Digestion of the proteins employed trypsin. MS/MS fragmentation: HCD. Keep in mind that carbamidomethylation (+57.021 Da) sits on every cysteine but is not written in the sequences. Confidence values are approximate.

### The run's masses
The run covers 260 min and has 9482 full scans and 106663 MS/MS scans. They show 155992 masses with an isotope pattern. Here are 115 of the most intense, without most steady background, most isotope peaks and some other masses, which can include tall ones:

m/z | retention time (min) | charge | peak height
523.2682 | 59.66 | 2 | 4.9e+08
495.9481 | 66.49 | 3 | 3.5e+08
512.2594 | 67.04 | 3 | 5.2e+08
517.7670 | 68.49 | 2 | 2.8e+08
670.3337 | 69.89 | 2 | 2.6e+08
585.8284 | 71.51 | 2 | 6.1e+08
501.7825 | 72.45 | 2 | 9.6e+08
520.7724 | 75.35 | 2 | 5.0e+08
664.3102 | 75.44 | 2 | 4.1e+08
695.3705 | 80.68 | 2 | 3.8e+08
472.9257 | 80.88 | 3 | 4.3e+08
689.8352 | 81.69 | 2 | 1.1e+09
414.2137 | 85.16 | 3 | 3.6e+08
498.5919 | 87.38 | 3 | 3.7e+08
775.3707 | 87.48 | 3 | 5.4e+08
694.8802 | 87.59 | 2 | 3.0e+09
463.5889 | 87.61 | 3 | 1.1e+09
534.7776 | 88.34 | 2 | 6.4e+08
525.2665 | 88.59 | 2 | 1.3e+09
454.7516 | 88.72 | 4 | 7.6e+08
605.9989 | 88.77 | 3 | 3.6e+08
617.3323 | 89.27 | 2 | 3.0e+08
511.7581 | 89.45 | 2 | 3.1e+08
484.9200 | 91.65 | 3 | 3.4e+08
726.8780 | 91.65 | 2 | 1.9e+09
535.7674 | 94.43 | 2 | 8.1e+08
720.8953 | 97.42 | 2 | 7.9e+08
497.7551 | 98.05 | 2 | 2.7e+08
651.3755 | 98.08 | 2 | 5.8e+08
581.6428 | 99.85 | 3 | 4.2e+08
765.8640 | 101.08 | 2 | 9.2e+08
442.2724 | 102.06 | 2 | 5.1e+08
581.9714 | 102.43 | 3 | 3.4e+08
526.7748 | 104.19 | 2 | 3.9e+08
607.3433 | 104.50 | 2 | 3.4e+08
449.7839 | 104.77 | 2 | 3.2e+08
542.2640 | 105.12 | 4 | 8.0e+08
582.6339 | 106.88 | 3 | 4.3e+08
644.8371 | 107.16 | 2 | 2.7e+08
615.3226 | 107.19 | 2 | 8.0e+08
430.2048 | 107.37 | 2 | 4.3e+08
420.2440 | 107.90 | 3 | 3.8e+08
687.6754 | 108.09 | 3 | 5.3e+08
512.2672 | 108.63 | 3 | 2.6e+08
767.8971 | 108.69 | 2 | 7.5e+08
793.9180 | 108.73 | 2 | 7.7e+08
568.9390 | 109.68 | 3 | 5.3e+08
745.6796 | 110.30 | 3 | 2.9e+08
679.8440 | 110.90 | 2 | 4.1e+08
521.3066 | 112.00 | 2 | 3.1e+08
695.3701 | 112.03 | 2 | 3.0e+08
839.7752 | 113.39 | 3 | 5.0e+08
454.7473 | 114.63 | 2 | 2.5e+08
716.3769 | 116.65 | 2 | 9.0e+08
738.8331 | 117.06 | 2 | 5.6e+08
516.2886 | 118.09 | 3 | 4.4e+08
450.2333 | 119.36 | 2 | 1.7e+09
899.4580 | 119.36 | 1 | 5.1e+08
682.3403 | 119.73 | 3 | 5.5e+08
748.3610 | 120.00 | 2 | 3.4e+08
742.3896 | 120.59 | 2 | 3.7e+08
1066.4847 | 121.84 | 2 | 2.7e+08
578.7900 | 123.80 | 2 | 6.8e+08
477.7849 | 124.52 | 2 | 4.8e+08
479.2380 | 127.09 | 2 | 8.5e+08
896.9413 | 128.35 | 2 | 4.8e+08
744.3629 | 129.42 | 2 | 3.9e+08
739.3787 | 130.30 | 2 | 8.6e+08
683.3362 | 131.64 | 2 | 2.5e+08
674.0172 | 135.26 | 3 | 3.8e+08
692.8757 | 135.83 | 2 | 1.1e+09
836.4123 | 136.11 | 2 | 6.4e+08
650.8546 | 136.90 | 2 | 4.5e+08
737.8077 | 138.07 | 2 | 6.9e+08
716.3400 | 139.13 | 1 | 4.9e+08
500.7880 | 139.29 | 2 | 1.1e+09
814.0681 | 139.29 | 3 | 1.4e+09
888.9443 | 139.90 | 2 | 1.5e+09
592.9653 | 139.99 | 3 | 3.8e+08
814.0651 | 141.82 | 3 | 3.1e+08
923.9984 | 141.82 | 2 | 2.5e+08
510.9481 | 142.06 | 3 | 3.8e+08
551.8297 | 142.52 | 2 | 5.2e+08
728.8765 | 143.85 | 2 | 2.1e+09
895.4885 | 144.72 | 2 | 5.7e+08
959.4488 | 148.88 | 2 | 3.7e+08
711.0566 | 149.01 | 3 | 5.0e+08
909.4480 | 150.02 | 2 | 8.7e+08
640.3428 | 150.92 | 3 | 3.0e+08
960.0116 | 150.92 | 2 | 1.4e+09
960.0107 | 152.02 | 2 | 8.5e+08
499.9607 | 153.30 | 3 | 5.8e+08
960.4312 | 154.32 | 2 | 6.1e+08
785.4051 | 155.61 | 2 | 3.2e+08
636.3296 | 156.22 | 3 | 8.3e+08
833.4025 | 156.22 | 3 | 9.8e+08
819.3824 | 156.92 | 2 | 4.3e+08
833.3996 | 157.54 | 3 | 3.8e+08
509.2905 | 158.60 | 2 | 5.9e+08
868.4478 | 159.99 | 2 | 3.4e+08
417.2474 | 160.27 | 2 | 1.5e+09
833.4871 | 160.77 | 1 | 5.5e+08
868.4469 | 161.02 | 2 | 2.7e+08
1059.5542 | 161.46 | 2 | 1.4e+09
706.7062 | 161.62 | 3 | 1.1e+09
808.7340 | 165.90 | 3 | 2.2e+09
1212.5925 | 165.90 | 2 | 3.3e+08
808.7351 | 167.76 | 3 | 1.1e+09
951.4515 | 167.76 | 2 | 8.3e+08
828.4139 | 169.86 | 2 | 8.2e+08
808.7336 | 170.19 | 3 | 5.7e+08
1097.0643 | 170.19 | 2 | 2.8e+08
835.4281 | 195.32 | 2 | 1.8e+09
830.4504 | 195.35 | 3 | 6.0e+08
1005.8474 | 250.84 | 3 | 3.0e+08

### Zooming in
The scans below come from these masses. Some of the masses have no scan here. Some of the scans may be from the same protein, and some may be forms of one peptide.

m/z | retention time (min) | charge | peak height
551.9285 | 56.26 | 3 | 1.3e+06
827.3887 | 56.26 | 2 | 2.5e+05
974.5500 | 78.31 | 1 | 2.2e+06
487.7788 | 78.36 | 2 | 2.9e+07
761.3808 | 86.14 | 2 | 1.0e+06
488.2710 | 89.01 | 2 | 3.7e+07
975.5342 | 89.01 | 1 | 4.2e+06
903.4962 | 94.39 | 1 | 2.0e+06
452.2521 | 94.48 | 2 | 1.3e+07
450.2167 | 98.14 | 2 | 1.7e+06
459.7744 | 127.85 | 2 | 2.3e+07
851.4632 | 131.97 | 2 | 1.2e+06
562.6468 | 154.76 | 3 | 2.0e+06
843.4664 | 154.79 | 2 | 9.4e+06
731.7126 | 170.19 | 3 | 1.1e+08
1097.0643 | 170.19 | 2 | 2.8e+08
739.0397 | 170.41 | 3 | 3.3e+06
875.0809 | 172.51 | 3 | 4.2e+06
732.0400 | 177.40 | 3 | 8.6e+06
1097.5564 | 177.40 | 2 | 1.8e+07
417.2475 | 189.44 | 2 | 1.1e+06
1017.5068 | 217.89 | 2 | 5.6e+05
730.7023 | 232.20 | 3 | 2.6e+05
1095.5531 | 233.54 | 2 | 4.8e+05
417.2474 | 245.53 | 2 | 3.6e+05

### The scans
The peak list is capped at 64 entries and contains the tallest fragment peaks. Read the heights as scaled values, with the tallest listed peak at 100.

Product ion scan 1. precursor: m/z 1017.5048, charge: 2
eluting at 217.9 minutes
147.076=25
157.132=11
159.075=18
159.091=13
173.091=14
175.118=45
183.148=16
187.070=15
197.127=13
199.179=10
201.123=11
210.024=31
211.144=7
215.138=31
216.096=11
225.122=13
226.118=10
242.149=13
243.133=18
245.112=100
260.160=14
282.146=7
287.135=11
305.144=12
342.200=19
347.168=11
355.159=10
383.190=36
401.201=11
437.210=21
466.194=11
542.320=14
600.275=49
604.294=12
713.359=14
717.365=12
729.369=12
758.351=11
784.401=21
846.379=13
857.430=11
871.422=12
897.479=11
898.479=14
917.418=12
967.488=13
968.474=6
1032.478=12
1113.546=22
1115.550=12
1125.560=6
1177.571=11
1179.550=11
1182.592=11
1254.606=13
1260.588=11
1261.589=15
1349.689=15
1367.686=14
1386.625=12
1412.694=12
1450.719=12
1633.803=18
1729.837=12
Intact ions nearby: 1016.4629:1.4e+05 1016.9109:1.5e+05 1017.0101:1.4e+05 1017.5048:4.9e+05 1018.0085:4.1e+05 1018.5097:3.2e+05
Proposed sequence: EIGTPIIMHDFLTGGFTAN
Confidence in the match: fairly confident, 90%
Runners-up: -
Fragment ions:
305.144,y(3)
1179.550,y(11)
1633.803,y(15)
243.133,b(2)
401.201,b(4)
1254.606,b(11)
1367.686,b(12)
1729.837,b(16)
187.070,y(2)-NH3
287.135,y(3)-H2O
225.122,b(2)-H2O
282.146,b(3)-H2O
383.190,b(4)-H2O
1349.689,b(12)-H2O
1450.719,b(13)-H2O
215.138,a(2)
216.096,internal-TGG

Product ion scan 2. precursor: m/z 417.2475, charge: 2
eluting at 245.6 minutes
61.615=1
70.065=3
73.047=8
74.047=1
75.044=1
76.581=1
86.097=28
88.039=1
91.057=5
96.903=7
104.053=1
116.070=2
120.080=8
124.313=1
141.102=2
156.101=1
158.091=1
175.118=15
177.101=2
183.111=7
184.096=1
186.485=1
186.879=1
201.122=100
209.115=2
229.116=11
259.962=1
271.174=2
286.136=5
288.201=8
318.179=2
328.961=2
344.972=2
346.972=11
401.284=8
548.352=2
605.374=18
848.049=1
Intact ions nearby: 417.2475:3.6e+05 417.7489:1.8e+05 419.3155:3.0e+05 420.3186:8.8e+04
Proposed sequence: DLGFILR
Confidence in the match: confident, 99%
Runners-up: -
Fragment ions:
175.118,y(1)
288.201,y(2)
401.284,y(3)
548.352,y(4)
605.374,y(5)
229.116,b(2)
286.136,b(3)
158.091,y(1)-NH3
271.174,y(2)-NH3
88.039,a(1)
201.122,a(2)
318.179,internal-LGF
86.097,imm L/I
120.080,imm F

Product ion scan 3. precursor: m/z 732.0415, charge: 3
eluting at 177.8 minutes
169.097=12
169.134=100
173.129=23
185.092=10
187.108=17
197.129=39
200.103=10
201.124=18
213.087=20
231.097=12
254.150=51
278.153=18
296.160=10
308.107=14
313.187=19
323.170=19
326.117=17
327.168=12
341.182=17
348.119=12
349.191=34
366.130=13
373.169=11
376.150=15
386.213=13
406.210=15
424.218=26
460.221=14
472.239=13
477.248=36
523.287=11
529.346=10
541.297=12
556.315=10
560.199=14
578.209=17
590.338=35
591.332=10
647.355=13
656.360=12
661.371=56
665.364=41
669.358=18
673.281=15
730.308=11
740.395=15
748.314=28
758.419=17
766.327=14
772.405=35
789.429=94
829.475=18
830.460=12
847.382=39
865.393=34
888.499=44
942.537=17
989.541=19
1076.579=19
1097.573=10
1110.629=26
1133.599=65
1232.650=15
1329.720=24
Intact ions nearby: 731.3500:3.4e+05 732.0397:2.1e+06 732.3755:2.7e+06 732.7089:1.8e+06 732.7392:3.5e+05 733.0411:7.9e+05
Proposed sequence: ETYN[+0.9840]SLGVPVGSTVQAIQAMK
Confidence in the match: fairly confident, 95%
Runners-up: -
Fragment ions:
278.153,y(2)
349.191,y(3)
477.248,y(4)
590.338,y(5)
661.371,y(6)
789.429,y(7)
888.499,y(8)
989.541,y(9)
1076.579,y(10)
1133.599,y(11)
1329.720,y(13)
665.364,y(13)^2+
231.097,b(2)
766.327,b(7)
865.393,b(8)
460.221,y(4)-NH3
772.405,y(7)-NH3
656.360,y(13)-H2O^2+
213.087,b(2)-H2O
376.150,b(3)-H2O
578.209,b(5)-H2O
748.314,b(7)-H2O
847.382,b(8)-H2O
169.134,internal-VP-CO
173.129,internal-SL-CO
197.129,internal-VP
200.103,internal-QA
201.124,internal-SL
254.150,internal-GVP
313.187,internal-QAI
341.182,internal-PVGS
348.119,internal-YN[+0.9840]S-H2O
366.130,internal-YN[+0.9840]S
373.169,internal-N[+0.9840]SLG
541.297,internal-PVGSTV

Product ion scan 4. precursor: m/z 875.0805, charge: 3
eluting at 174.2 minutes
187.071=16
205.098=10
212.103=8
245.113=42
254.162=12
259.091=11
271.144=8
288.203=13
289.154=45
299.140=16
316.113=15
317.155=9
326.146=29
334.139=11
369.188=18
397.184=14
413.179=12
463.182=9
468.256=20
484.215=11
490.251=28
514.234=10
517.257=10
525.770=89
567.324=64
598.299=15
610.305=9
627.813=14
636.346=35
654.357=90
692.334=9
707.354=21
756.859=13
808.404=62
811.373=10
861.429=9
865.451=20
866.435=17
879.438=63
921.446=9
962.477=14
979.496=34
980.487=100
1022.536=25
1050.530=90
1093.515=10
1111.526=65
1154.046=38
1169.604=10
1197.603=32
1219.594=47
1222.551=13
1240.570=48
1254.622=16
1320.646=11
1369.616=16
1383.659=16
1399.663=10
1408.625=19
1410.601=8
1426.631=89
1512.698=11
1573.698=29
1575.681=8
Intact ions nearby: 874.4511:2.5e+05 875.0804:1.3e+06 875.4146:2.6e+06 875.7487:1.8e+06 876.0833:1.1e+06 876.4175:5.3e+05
Proposed sequence: RPDVVSPGGNAYGQEM[+15.9949]TATCLRDL
Confidence in the match: fairly confident, 90%
Runners-up: -
Fragment ions:
1573.698,y(13)
254.162,b(2)
369.188,b(3)
468.256,b(4)
567.324,b(5)
654.357,b(6)
865.451,b(9)
979.496,b(10)
490.251,b(10)^2+
1050.530,b(11)
525.770,b(11)^2+
636.346,b(6)-H2O
962.477,b(10)-NH3
517.257,b(11)-NH3^2+
598.299,b(12)-H2O^2+
1022.536,a(11)
212.103,internal-PGG
326.146,internal-PGGN
397.184,internal-PGGNA

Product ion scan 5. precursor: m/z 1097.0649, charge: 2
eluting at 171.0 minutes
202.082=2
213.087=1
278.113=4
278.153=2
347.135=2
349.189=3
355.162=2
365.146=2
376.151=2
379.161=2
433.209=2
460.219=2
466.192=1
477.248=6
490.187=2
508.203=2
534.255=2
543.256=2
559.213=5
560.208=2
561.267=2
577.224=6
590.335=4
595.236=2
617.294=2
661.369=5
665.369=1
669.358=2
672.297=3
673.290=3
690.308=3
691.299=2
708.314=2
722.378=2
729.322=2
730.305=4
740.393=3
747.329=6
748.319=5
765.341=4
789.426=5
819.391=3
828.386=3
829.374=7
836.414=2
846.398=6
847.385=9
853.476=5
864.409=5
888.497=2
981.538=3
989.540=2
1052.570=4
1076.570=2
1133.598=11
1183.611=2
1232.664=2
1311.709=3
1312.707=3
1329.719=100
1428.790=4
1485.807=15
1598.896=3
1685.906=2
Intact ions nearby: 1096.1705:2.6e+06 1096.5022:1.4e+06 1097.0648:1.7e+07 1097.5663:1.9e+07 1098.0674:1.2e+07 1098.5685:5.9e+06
Against scan 3, the neutral mass is about 0.99 Da lighter. Recurring here: scan 3's y(6), y(7), y(8), y(9), y(10), y(11), y(13) and y(13)^2+. Shifted by that mass: scan 3's b(7) to 765.341, b(8) to 864.409.
Proposed sequence: ETYNSLGVPVGSTVQAIQAMK
Confidence in the match: confident, 99%
Runners-up: -
Fragment ions:
278.153,y(2)
349.189,y(3)
477.248,y(4)
590.335,y(5)
661.369,y(6)
789.426,y(7)
888.497,y(8)
989.540,y(9)
1076.570,y(10)
1133.598,y(11)
1232.664,y(12)
1329.719,y(13)
665.369,y(13)^2+
1428.790,y(14)
1485.807,y(15)
1598.896,y(16)
508.203,b(4)
595.236,b(5)
708.314,b(6)
765.341,b(7)
864.409,b(8)
460.219,y(4)-NH3
1311.709,y(13)-H2O
213.087,b(2)-H2O
376.151,b(3)-H2O
577.224,b(5)-H2O
690.308,b(6)-H2O
691.299,b(6)-NH3
747.329,b(7)-H2O
748.319,b(7)-NH3
846.398,b(8)-H2O
847.385,b(8)-NH3
836.414,a(8)
202.082,internal-NS
278.113,internal-YN
347.135,internal-YNS-H2O
365.146,internal-YNS
379.161,internal-TYN
466.192,internal-TYNS
1312.707,y(13)-H2O isotope

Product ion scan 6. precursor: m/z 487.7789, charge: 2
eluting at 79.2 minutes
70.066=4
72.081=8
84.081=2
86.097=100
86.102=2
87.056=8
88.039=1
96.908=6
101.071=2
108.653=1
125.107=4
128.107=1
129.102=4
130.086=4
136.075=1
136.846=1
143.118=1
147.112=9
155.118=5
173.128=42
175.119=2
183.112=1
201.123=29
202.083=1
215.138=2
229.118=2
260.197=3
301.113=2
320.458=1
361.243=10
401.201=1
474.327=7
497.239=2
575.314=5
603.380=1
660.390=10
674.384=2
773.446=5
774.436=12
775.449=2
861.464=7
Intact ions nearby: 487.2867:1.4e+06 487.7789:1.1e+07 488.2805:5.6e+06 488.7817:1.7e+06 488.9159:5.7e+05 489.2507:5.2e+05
Proposed sequence: LSNGEITLK
Confidence in the match: confident, 99%
Runners-up: -
Fragment ions:
147.112,y(1)
260.197,y(2)
361.243,y(3)
474.327,y(4)
660.390,y(6)
774.436,y(7)
861.464,y(8)
201.123,b(2)
129.102,y(1)-H2O
130.086,y(1)-NH3
183.112,b(2)-H2O
173.128,a(2)
202.083,internal-SN
215.138,internal-IT
301.113,internal-NGE
401.201,internal-GEIT
84.081,imm K-NH3
86.097,imm L/I
87.056,imm N

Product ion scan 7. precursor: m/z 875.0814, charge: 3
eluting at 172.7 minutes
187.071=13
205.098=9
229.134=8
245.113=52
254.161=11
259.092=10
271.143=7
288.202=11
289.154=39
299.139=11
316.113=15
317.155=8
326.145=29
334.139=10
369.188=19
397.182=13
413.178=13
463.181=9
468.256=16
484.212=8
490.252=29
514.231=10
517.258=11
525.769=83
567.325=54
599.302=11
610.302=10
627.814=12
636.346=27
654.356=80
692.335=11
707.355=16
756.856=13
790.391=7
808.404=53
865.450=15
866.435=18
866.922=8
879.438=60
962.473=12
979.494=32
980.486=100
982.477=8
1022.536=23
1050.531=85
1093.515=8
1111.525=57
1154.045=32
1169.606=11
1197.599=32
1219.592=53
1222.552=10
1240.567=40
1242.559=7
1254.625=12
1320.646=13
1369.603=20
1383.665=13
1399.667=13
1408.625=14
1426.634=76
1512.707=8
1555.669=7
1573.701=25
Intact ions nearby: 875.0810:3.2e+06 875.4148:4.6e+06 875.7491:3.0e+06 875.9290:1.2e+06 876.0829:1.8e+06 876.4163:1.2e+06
The same precursor as scan 4, but 2 min earlier. Recurring here: scan 4's b(5), b(6), b(9), b(10), b(10)^2+, b(11), b(11)^2+ and y(13).
Proposed sequence: RPDVVSPGGNAYGQEM[+15.9949]TATCLRDL
Confidence in the match: fairly confident, 90%
Runners-up: -
Fragment ions:
1573.701,y(13)
254.161,b(2)
369.188,b(3)
468.256,b(4)
567.325,b(5)
654.356,b(6)
865.450,b(9)
979.494,b(10)
490.252,b(10)^2+
1050.531,b(11)
525.769,b(11)^2+
636.346,b(6)-H2O
962.473,b(10)-NH3
517.258,b(11)-NH3^2+
1022.536,a(11)
326.145,internal-PGGN
397.182,internal-PGGNA

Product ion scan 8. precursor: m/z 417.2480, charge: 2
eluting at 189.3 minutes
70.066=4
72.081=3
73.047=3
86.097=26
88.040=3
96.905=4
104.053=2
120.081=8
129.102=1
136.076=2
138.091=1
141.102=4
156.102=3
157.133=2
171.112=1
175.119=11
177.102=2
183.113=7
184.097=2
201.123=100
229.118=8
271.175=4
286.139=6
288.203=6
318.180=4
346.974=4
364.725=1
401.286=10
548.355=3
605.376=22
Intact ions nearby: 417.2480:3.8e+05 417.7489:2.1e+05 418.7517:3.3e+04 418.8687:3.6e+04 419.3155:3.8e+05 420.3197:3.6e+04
The same precursor as scan 2, but 56 min earlier. Shared peaks include scan 2's b(2), b(3), y(1), y(2), y(3), y(4) and y(5).
Proposed sequence: DLGFILR
Confidence in the match: confident, 98%
Runners-up: -
Fragment ions:
175.119,y(1)
288.203,y(2)
401.286,y(3)
548.355,y(4)
605.376,y(5)
229.118,b(2)
286.139,b(3)
271.175,y(2)-NH3
88.040,a(1)
201.123,a(2)
171.112,internal-LG
318.180,internal-LGF
86.097,imm L/I
120.081,imm F

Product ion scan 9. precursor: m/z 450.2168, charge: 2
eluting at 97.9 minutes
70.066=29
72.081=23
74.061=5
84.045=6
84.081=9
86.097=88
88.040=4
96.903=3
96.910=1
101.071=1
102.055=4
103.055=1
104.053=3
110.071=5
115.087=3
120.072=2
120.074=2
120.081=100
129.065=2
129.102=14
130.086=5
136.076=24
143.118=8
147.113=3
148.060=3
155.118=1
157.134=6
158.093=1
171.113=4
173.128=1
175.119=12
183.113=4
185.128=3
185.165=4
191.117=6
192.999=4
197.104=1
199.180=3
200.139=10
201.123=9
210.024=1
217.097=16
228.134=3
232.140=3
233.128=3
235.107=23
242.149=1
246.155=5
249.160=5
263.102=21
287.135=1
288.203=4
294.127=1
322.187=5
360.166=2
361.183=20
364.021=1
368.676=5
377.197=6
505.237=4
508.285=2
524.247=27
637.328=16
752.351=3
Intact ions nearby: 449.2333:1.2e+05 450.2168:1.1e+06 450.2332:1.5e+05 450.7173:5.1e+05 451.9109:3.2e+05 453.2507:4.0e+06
Proposed sequence: FEVEYGR
Confidence in the match: fairly confident, 95%
Runners-up: -
Fragment ions:
175.119,y(1)
232.140,y(2)
524.247,y(4)
752.351,y(6)
505.237,b(4)
158.093,y(1)-NH3
72.081,imm V
84.045,imm E-H2O
102.055,imm E
120.081,imm F
136.076,imm Y

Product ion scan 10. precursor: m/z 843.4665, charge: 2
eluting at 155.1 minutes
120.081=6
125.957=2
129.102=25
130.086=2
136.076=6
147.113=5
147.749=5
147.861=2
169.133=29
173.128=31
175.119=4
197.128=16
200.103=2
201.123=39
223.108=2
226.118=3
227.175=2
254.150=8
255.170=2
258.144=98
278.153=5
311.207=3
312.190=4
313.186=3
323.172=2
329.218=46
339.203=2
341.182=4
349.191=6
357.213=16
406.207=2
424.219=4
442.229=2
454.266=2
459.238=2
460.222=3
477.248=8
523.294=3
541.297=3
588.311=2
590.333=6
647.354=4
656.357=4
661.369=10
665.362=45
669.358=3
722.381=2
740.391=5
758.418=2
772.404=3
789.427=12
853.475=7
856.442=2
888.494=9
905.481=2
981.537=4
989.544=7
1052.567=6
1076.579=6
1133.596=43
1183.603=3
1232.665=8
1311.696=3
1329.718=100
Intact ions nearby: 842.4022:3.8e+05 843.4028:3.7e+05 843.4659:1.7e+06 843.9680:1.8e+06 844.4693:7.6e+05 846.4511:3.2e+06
Compared with scan 5, the neutral mass is about 507.20 Da lighter. Recurring here: scan 5's y(7), y(8), y(9), y(10), y(11), y(12), y(13) and y(13)^2+. Moved by the same mass: that scan's b(6) to 201.123 (b(2) here), b(7) to 258.144 (b(3) here), b(8) to 357.213 (b(4) here).
Proposed sequence: SLGVPVGSTVQAIQAMK
Confidence in the match: confident, 99%
Runners-up: -
Fragment ions:
147.113,y(1)
278.153,y(2)
349.191,y(3)
477.248,y(4)
590.333,y(5)
661.369,y(6)
789.427,y(7)
888.494,y(8)
989.544,y(9)
1076.579,y(10)
1133.596,y(11)
1232.665,y(12)
1329.718,y(13)
665.362,y(13)^2+
201.123,b(2)
258.144,b(3)
357.213,b(4)
454.266,b(5)
129.102,y(1)-H2O
130.086,y(1)-NH3
459.238,y(4)-H2O
460.222,y(4)-NH3
772.404,y(7)-NH3
1311.696,y(13)-H2O
656.357,y(13)-H2O^2+
339.203,b(4)-H2O
173.128,a(2)
329.218,a(4)
169.133,internal-VP-CO
197.128,internal-VP
200.103,internal-QA
254.150,internal-GVP
313.186,internal-QAI
341.182,internal-PVGS
442.229,internal-PVGST
541.297,internal-PVGSTV

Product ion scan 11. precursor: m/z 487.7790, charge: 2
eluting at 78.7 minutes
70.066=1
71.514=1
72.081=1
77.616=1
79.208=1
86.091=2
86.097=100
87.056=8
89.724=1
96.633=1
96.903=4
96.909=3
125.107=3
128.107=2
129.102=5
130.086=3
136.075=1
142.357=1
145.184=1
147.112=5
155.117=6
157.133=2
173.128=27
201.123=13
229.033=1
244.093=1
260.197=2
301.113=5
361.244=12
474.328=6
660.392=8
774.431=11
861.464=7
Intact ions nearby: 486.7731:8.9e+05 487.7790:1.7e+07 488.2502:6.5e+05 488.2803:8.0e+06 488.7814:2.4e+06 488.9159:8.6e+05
Same precursor as scan 6. Recurring here: that scan's b(2), y(1), y(2), y(3), y(4), y(6), y(7) and y(8).
Proposed sequence: LSNGEITLK
Confidence in the match: confident, 99%
Runners-up: -
Fragment ions:
147.112,y(1)
260.197,y(2)
361.244,y(3)
474.328,y(4)
660.392,y(6)
774.431,y(7)
861.464,y(8)
201.123,b(2)
129.102,y(1)-H2O
130.086,y(1)-NH3
173.128,a(2)
301.113,internal-NGE
86.097,imm L/I
87.056,imm N

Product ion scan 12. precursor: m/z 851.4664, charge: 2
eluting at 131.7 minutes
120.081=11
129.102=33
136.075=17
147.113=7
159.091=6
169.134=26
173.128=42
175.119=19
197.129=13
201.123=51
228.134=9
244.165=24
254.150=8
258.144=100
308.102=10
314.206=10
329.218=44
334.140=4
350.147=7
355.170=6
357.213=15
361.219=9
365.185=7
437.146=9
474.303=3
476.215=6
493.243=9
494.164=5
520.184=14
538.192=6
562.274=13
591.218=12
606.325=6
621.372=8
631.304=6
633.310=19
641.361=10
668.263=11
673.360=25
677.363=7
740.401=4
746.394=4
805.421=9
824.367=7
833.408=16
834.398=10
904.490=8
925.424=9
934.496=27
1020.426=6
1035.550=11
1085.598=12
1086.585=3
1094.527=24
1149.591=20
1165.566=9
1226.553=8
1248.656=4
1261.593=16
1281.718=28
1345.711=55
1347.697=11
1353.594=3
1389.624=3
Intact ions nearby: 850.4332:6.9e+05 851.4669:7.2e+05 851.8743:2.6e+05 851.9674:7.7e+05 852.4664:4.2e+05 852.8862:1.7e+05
Relative to scan 10, the neutral mass is about 16.00 Da heavier. Recurring here: that scan's b(2), b(3), b(4) and y(1). Moved by the same mass: that scan's y(3) to 365.185, y(4) to 493.243, y(5) to 606.325, y(6) to 677.363, y(7) to 805.421.
Proposed sequence: SLGVPVGSTVQAIQAM[+15.9949]K
Confidence in the match: confident, 99%
Runners-up: -
Fragment ions:
147.113,y(1)
365.185,y(3)
493.243,y(4)
606.325,y(5)
677.363,y(6)
805.421,y(7)
904.490,y(8)
1149.591,y(11)
1248.656,y(12)
1345.711,y(13)
673.360,y(13)^2+
201.123,b(2)
258.144,b(3)
357.213,b(4)
129.102,y(1)-H2O
476.215,y(4)-NH3
1085.598,y(11)-CH4SO
1281.718,y(13)-CH4SO
641.361,y(13)-CH4SO^2+
173.128,a(2)
329.218,a(4)
254.150,internal-GVP

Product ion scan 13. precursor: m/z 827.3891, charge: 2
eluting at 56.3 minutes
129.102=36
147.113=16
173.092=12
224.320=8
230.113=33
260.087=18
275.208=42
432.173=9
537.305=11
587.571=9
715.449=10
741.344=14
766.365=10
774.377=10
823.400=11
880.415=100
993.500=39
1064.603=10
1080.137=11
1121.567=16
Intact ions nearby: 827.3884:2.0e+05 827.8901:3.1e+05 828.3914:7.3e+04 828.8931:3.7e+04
Proposed sequence: ATSGDTQLGGNDFDKK
Confidence in the match: confident, 99%
Runners-up: -
Fragment ions:
147.113,y(1)
275.208,y(2)
537.305,y(4)
766.365,y(6)
823.400,y(7)
880.415,y(8)
993.500,y(9)
1121.567,y(10)
741.344,y(14)^2+
173.092,b(2)
432.173,b(5)
129.102,y(1)-H2O
230.113,internal-TQ
260.087,internal-SGD

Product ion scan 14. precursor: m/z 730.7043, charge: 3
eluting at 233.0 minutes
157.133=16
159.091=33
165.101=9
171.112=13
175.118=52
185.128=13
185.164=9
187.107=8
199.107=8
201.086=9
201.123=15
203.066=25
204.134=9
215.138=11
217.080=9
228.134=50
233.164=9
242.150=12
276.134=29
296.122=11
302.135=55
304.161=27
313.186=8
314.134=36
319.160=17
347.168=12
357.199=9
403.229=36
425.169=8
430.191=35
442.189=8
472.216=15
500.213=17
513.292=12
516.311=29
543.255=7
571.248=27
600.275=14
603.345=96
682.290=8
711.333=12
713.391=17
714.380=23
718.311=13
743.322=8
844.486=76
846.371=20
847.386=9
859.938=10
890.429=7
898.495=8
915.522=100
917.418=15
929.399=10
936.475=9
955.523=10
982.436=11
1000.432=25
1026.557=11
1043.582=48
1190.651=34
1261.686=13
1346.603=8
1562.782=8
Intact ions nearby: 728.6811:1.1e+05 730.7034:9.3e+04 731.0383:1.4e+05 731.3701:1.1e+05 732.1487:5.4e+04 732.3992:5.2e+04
Proposed sequence: SDVQPTDWAFQALQSLVER
Confidence in the match: fairly confident, 90%
Runners-up: -
Fragment ions:
175.118,y(1)
304.161,y(2)
403.229,y(3)
516.311,y(4)
603.345,y(5)
844.486,y(7)
915.522,y(8)
1043.582,y(9)
1190.651,y(10)
1261.686,y(11)
1562.782,y(13)
203.066,b(2)
302.135,b(3)
430.191,b(4)
743.322,b(7)
929.399,b(8)
1000.432,b(9)
1346.603,b(12)
713.391,y(6)-H2O
714.380,y(6)-NH3
357.199,y(6)-H2O^2+
898.495,y(8)-NH3
1026.557,y(9)-NH3
513.292,y(9)-H2O^2+
157.133,internal-AL-CO
171.112,internal-PT-CO
185.128,internal-AL
199.107,internal-PT
201.123,internal-SL
217.080,internal-TD
228.134,internal-VQ
242.150,internal-LQ
276.134,internal-FQ
296.122,internal-PTD-H2O
313.186,internal-QAL
314.134,internal-PTD
347.168,internal-AFQ
442.189,internal-QPTD
500.213,internal-PTDW
571.248,internal-PTDWA
159.091,imm W

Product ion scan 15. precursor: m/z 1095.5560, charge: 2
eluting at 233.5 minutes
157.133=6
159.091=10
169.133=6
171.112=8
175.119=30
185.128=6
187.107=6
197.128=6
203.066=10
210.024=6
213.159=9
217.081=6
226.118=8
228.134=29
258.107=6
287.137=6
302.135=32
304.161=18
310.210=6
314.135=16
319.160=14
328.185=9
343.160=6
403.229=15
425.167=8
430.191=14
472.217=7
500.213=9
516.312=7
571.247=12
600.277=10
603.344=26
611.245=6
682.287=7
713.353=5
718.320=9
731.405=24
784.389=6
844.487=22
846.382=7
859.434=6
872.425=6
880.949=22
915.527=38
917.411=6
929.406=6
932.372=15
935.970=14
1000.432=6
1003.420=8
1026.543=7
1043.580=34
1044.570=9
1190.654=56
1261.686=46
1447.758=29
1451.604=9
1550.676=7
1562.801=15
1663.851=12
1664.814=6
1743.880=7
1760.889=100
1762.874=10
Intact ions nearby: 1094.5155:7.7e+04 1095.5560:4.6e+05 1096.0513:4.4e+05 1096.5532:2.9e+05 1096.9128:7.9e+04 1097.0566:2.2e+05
The same neutral mass as scan 14, at another charge and at about the same time. Recurring here: scan 14's y(4), y(5), y(7), y(8), y(9), y(10), y(11) and y(13).
Proposed sequence: SDVQPTDWAFQALQSLVER
Confidence in the match: fairly confident, 90%
Runners-up: -
Fragment ions:
175.119,y(1)
304.161,y(2)
403.229,y(3)
516.312,y(4)
603.344,y(5)
731.405,y(6)
844.487,y(7)
915.527,y(8)
1043.580,y(9)
1190.654,y(10)
1261.686,y(11)
1447.758,y(12)
1562.801,y(13)
1663.851,y(14)
1760.889,y(15)
880.949,y(15)^2+
203.066,b(2)
302.135,b(3)
430.191,b(4)
929.406,b(8)
1000.432,b(9)
287.137,y(2)-NH3
1026.543,y(9)-NH3
1743.880,y(15)-NH3
935.970,y(16)-H2O^2+
157.133,internal-AL-CO
185.128,internal-AL
213.159,internal-LV
217.081,internal-TD
226.118,internal-QP
228.134,internal-VQ
314.135,internal-PTD
343.160,internal-DVQ
500.213,internal-PTDW
571.247,internal-PTDWA
718.320,internal-PTDWAF
159.091,imm W

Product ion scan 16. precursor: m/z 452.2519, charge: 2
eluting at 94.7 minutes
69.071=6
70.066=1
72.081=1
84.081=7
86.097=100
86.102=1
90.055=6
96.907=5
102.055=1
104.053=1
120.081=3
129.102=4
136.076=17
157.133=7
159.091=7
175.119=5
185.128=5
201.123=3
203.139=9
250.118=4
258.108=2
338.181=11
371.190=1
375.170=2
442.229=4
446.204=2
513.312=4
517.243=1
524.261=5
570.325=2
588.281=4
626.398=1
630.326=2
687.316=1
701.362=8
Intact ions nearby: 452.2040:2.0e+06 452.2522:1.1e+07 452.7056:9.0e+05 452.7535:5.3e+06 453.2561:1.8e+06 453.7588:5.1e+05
Proposed sequence: MKDAAIAIA
Confidence in the match: confident, 99%
Runners-up: -
Fragment ions:
90.055,y(1)
203.139,y(2)
375.170,b(3)
446.204,b(4)
517.243,b(5)
630.326,b(6)
701.362,b(7)
185.128,y(2)-H2O
250.118,b(5)-H2O^2+
258.108,internal-DAA
371.190,internal-DAAI
84.081,imm K-NH3
86.097,imm L/I
104.053,imm M

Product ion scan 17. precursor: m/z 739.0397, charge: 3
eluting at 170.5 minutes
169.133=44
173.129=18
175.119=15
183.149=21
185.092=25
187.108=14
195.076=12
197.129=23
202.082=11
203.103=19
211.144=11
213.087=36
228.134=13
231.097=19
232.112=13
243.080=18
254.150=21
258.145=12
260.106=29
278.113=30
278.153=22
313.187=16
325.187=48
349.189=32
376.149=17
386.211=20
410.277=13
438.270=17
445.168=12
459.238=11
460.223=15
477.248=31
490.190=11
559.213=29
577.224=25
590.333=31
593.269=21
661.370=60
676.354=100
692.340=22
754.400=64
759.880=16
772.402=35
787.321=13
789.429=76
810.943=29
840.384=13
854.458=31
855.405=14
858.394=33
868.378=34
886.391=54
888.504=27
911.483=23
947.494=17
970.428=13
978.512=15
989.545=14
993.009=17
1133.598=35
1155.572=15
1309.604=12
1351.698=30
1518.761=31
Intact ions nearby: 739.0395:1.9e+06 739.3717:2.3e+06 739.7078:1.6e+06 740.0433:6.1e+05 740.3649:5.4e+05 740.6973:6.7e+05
Proposed sequence: unassigned

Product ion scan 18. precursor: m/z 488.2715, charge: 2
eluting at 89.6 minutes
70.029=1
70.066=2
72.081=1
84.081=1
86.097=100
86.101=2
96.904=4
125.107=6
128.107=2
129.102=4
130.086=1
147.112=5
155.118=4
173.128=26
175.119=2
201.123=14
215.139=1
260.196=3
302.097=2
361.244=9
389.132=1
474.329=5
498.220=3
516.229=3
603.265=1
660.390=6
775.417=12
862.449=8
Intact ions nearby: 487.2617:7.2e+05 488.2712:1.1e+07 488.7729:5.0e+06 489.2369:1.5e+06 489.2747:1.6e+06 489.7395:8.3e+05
Compared with scan 11, this peptide measures about 0.99 Da heavier. The peaks in common include that scan's b(2), y(1), y(2), y(3), y(4) and y(6). Shifted by that mass: scan 11's y(7) to 775.417, y(8) to 862.449.
Proposed sequence: LSN[+0.9840]GEITLK
Confidence in the match: confident, 99%
Runners-up: -
Fragment ions:
147.112,y(1)
260.196,y(2)
361.244,y(3)
474.329,y(4)
660.390,y(6)
775.417,y(7)
862.449,y(8)
201.123,b(2)
129.102,y(1)-H2O
130.086,y(1)-NH3
173.128,a(2)
215.139,internal-IT
302.097,internal-N[+0.9840]GE
389.132,internal-SN[+0.9840]GE
84.081,imm K-NH3
86.097,imm L/I

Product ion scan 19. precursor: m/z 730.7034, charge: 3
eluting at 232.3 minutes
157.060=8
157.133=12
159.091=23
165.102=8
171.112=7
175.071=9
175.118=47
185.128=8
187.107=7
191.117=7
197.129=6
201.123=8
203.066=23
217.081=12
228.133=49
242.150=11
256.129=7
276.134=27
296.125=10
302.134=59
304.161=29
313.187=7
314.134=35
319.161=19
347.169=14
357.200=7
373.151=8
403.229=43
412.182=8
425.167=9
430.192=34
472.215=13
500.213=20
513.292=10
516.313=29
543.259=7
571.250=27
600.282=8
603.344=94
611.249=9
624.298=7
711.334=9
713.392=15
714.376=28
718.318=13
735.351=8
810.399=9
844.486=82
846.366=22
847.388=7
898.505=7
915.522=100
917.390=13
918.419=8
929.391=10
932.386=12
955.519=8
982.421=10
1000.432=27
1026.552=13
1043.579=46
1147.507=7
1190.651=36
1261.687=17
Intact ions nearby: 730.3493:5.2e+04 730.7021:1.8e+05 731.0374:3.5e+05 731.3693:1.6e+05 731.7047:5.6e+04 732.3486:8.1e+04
The same precursor as scan 14. Recurring here: scan 14's y(3), y(4), y(5), y(7), y(8), y(9), y(10) and y(11).
Proposed sequence: SDVQPTDWAFQALQSLVER
Confidence in the match: fairly confident, 90%
Runners-up: -
Fragment ions:
175.118,y(1)
304.161,y(2)
403.229,y(3)
516.313,y(4)
603.344,y(5)
844.486,y(7)
915.522,y(8)
1043.579,y(9)
1190.651,y(10)
1261.687,y(11)
203.066,b(2)
302.134,b(3)
430.192,b(4)
929.391,b(8)
1000.432,b(9)
1147.507,b(10)
713.392,y(6)-H2O
714.376,y(6)-NH3
357.200,y(6)-H2O^2+
898.505,y(8)-NH3
1026.552,y(9)-NH3
513.292,y(9)-H2O^2+
412.182,b(4)-H2O
982.421,b(9)-H2O
175.071,a(2)
157.133,internal-AL-CO
185.128,internal-AL
201.123,internal-SL
217.081,internal-TD
228.133,internal-VQ
242.150,internal-LQ
276.134,internal-FQ
296.125,internal-PTD-H2O
313.187,internal-QAL
314.134,internal-PTD
347.169,internal-AFQ
373.151,internal-DWA
500.213,internal-PTDW
571.250,internal-PTDWA
718.318,internal-PTDWAF
159.091,imm W

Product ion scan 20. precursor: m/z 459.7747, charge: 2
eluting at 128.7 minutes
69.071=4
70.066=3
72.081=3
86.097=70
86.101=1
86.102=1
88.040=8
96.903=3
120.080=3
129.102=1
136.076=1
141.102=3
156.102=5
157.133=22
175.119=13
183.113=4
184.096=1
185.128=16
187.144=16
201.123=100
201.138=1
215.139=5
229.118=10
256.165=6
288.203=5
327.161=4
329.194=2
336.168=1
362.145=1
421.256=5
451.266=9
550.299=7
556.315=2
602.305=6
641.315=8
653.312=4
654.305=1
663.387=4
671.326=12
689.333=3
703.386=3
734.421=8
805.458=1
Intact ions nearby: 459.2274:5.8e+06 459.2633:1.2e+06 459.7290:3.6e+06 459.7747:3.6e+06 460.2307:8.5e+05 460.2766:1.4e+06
Proposed sequence: ALALFDLR
Confidence in the match: leaning, 75%
Runners-up: -
Fragment ions:
175.119,y(1)
288.203,y(2)
550.299,y(4)
663.387,y(5)
734.421,y(6)
185.128,b(2)
256.165,b(3)
157.133,a(2)
451.266,precursor-NH3^2+
201.123,internal-DL-CO
229.118,internal-DL
86.097,imm L/I
88.040,imm D
120.080,imm F

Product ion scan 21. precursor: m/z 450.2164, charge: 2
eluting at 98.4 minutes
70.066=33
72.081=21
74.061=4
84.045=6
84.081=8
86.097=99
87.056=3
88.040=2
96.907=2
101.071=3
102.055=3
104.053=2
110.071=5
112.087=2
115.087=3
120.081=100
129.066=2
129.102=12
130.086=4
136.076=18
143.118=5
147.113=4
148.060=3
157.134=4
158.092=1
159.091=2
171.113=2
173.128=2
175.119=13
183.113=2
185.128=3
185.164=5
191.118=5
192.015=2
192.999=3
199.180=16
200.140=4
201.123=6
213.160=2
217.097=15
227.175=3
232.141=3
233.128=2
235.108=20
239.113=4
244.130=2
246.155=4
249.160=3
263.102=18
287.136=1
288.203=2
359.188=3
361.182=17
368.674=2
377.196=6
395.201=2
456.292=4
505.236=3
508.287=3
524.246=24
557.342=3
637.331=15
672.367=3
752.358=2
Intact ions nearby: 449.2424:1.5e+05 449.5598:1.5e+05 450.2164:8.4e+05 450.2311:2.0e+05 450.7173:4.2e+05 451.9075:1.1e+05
The same precursor as scan 9. The peaks in common include that scan's y(1), y(2), y(4) and y(6).
Proposed sequence: FEVEYGR
Confidence in the match: fairly confident, 95%
Runners-up: -
Fragment ions:
175.119,y(1)
232.141,y(2)
395.201,y(3)
524.246,y(4)
752.358,y(6)
158.092,y(1)-NH3
377.196,y(3)-H2O
72.081,imm V
84.045,imm E-H2O
102.055,imm E
112.087,imm R-NH3
120.081,imm F
136.076,imm Y

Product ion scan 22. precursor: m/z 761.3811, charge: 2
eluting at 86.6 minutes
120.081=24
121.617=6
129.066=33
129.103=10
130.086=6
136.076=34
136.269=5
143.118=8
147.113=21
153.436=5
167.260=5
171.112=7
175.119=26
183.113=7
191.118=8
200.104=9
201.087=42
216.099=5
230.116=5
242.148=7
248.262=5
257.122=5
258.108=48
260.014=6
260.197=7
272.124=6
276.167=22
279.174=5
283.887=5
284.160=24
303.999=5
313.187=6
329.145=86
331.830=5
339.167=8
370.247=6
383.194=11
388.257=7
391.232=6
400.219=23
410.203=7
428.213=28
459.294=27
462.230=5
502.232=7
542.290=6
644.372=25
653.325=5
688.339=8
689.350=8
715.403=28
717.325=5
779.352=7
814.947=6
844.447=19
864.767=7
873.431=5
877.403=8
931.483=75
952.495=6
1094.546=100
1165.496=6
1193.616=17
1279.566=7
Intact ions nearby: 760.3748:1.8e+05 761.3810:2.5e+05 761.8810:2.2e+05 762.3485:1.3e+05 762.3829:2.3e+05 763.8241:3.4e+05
Proposed sequence: GAEAVYSEAGQAQIK
Confidence in the match: confident, 99%
Runners-up: -
Fragment ions:
147.113,y(1)
260.197,y(2)
388.257,y(3)
459.294,y(4)
644.372,y(6)
715.403,y(7)
844.447,y(8)
931.483,y(9)
1094.546,y(10)
1193.616,y(11)
129.066,b(2)
258.108,b(3)
329.145,b(4)
428.213,b(5)
129.103,y(1)-H2O
130.086,y(1)-NH3
370.247,y(3)-H2O
688.339,y(13)-H2O^2+
410.203,b(5)-H2O
230.116,a(3)
400.219,a(5)
143.118,internal-AV-CO
171.112,internal-AV
200.104,internal-QA
201.087,internal-AE
242.148,internal-QI
257.122,internal-AGQ
272.124,internal-AEA
313.187,internal-AQI
136.076,imm Y

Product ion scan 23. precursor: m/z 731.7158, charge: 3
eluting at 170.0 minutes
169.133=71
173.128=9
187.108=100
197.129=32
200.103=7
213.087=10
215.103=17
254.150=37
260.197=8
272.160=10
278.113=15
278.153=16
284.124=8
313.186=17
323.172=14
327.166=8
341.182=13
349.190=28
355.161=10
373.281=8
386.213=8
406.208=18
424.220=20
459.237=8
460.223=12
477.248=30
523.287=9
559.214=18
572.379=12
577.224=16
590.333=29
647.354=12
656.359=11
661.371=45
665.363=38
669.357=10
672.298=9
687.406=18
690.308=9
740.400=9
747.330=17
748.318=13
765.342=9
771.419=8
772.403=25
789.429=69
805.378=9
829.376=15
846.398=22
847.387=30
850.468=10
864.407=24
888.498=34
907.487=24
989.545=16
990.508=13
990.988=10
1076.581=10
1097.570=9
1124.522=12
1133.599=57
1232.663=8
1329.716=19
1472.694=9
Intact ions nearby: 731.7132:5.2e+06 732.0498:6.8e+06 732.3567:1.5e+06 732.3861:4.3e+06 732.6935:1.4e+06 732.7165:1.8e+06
The same neutral mass as scan 5, at another charge. The peaks in common include scan 5's y(7), y(8), y(9), y(10), y(11), y(12), y(13) and y(13)^2+.
Proposed sequence: ETYNSLGVPVGSTVQAIQAMK
Confidence in the match: confident, 99%
Runners-up: -
Fragment ions:
278.153,y(2)
349.190,y(3)
477.248,y(4)
590.333,y(5)
661.371,y(6)
789.429,y(7)
888.498,y(8)
989.545,y(9)
1076.581,y(10)
1133.599,y(11)
1232.663,y(12)
1329.716,y(13)
665.363,y(13)^2+
765.342,b(7)
864.407,b(8)
459.237,y(4)-H2O
460.223,y(4)-NH3
772.403,y(7)-NH3
656.359,y(13)-H2O^2+
213.087,b(2)-H2O
577.224,b(5)-H2O
690.308,b(6)-H2O
747.330,b(7)-H2O
748.318,b(7)-NH3
846.398,b(8)-H2O
847.387,b(8)-NH3
169.133,internal-VP-CO
197.129,internal-VP
200.103,internal-QA
254.150,internal-GVP
278.113,internal-YN
313.186,internal-QAI
341.182,internal-PVGS
Likely co-fragmented peptide: DVSALVHTADDYGYDAQLLK, 3+, precursor 732.03. Ions: b(2) 215.103, y(2) 260.197, y(3) 373.281, y(5) 572.379, y(6) 687.406, y(7) 850.468, y(8) 907.487, b(11) 1124.522, y(13) 1472.694

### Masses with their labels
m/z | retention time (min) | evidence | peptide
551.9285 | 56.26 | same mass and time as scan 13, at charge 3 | ATSGDTQLGGNDFDKK
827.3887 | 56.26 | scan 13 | ATSGDTQLGGNDFDKK
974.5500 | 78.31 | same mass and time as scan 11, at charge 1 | LSNGEITLK
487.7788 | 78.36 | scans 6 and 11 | LSNGEITLK
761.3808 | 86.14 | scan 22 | GAEAVYSEAGQAQIK
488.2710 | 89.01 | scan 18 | LSN[+0.9840]GEITLK
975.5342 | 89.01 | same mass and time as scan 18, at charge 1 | LSN[+0.9840]GEITLK
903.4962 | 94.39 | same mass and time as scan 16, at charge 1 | MKDAAIAIA
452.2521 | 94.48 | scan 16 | MKDAAIAIA
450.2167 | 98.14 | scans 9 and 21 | FEVEYGR
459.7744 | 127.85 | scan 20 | ALALFDLR (uncertain)
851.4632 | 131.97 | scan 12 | SLGVPVGSTVQAIQAM[+15.9949]K
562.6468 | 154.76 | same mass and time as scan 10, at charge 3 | SLGVPVGSTVQAIQAMK
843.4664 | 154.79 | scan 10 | SLGVPVGSTVQAIQAMK
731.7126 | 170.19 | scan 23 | ETYNSLGVPVGSTVQAIQAMK
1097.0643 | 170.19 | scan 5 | ETYNSLGVPVGSTVQAIQAMK
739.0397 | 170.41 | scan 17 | unassigned
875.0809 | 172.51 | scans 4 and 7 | RPDVVSPGGNAYGQEM[+15.9949]TATCLRDL
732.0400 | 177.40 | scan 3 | ETYN[+0.9840]SLGVPVGSTVQAIQAMK
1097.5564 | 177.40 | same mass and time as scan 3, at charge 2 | ETYN[+0.9840]SLGVPVGSTVQAIQAMK
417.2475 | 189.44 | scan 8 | DLGFILR
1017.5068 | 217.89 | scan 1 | EIGTPIIMHDFLTGGFTAN
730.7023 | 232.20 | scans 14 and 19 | SDVQPTDWAFQALQSLVER
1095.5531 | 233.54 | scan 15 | SDVQPTDWAFQALQSLVER
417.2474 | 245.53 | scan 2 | DLGFILR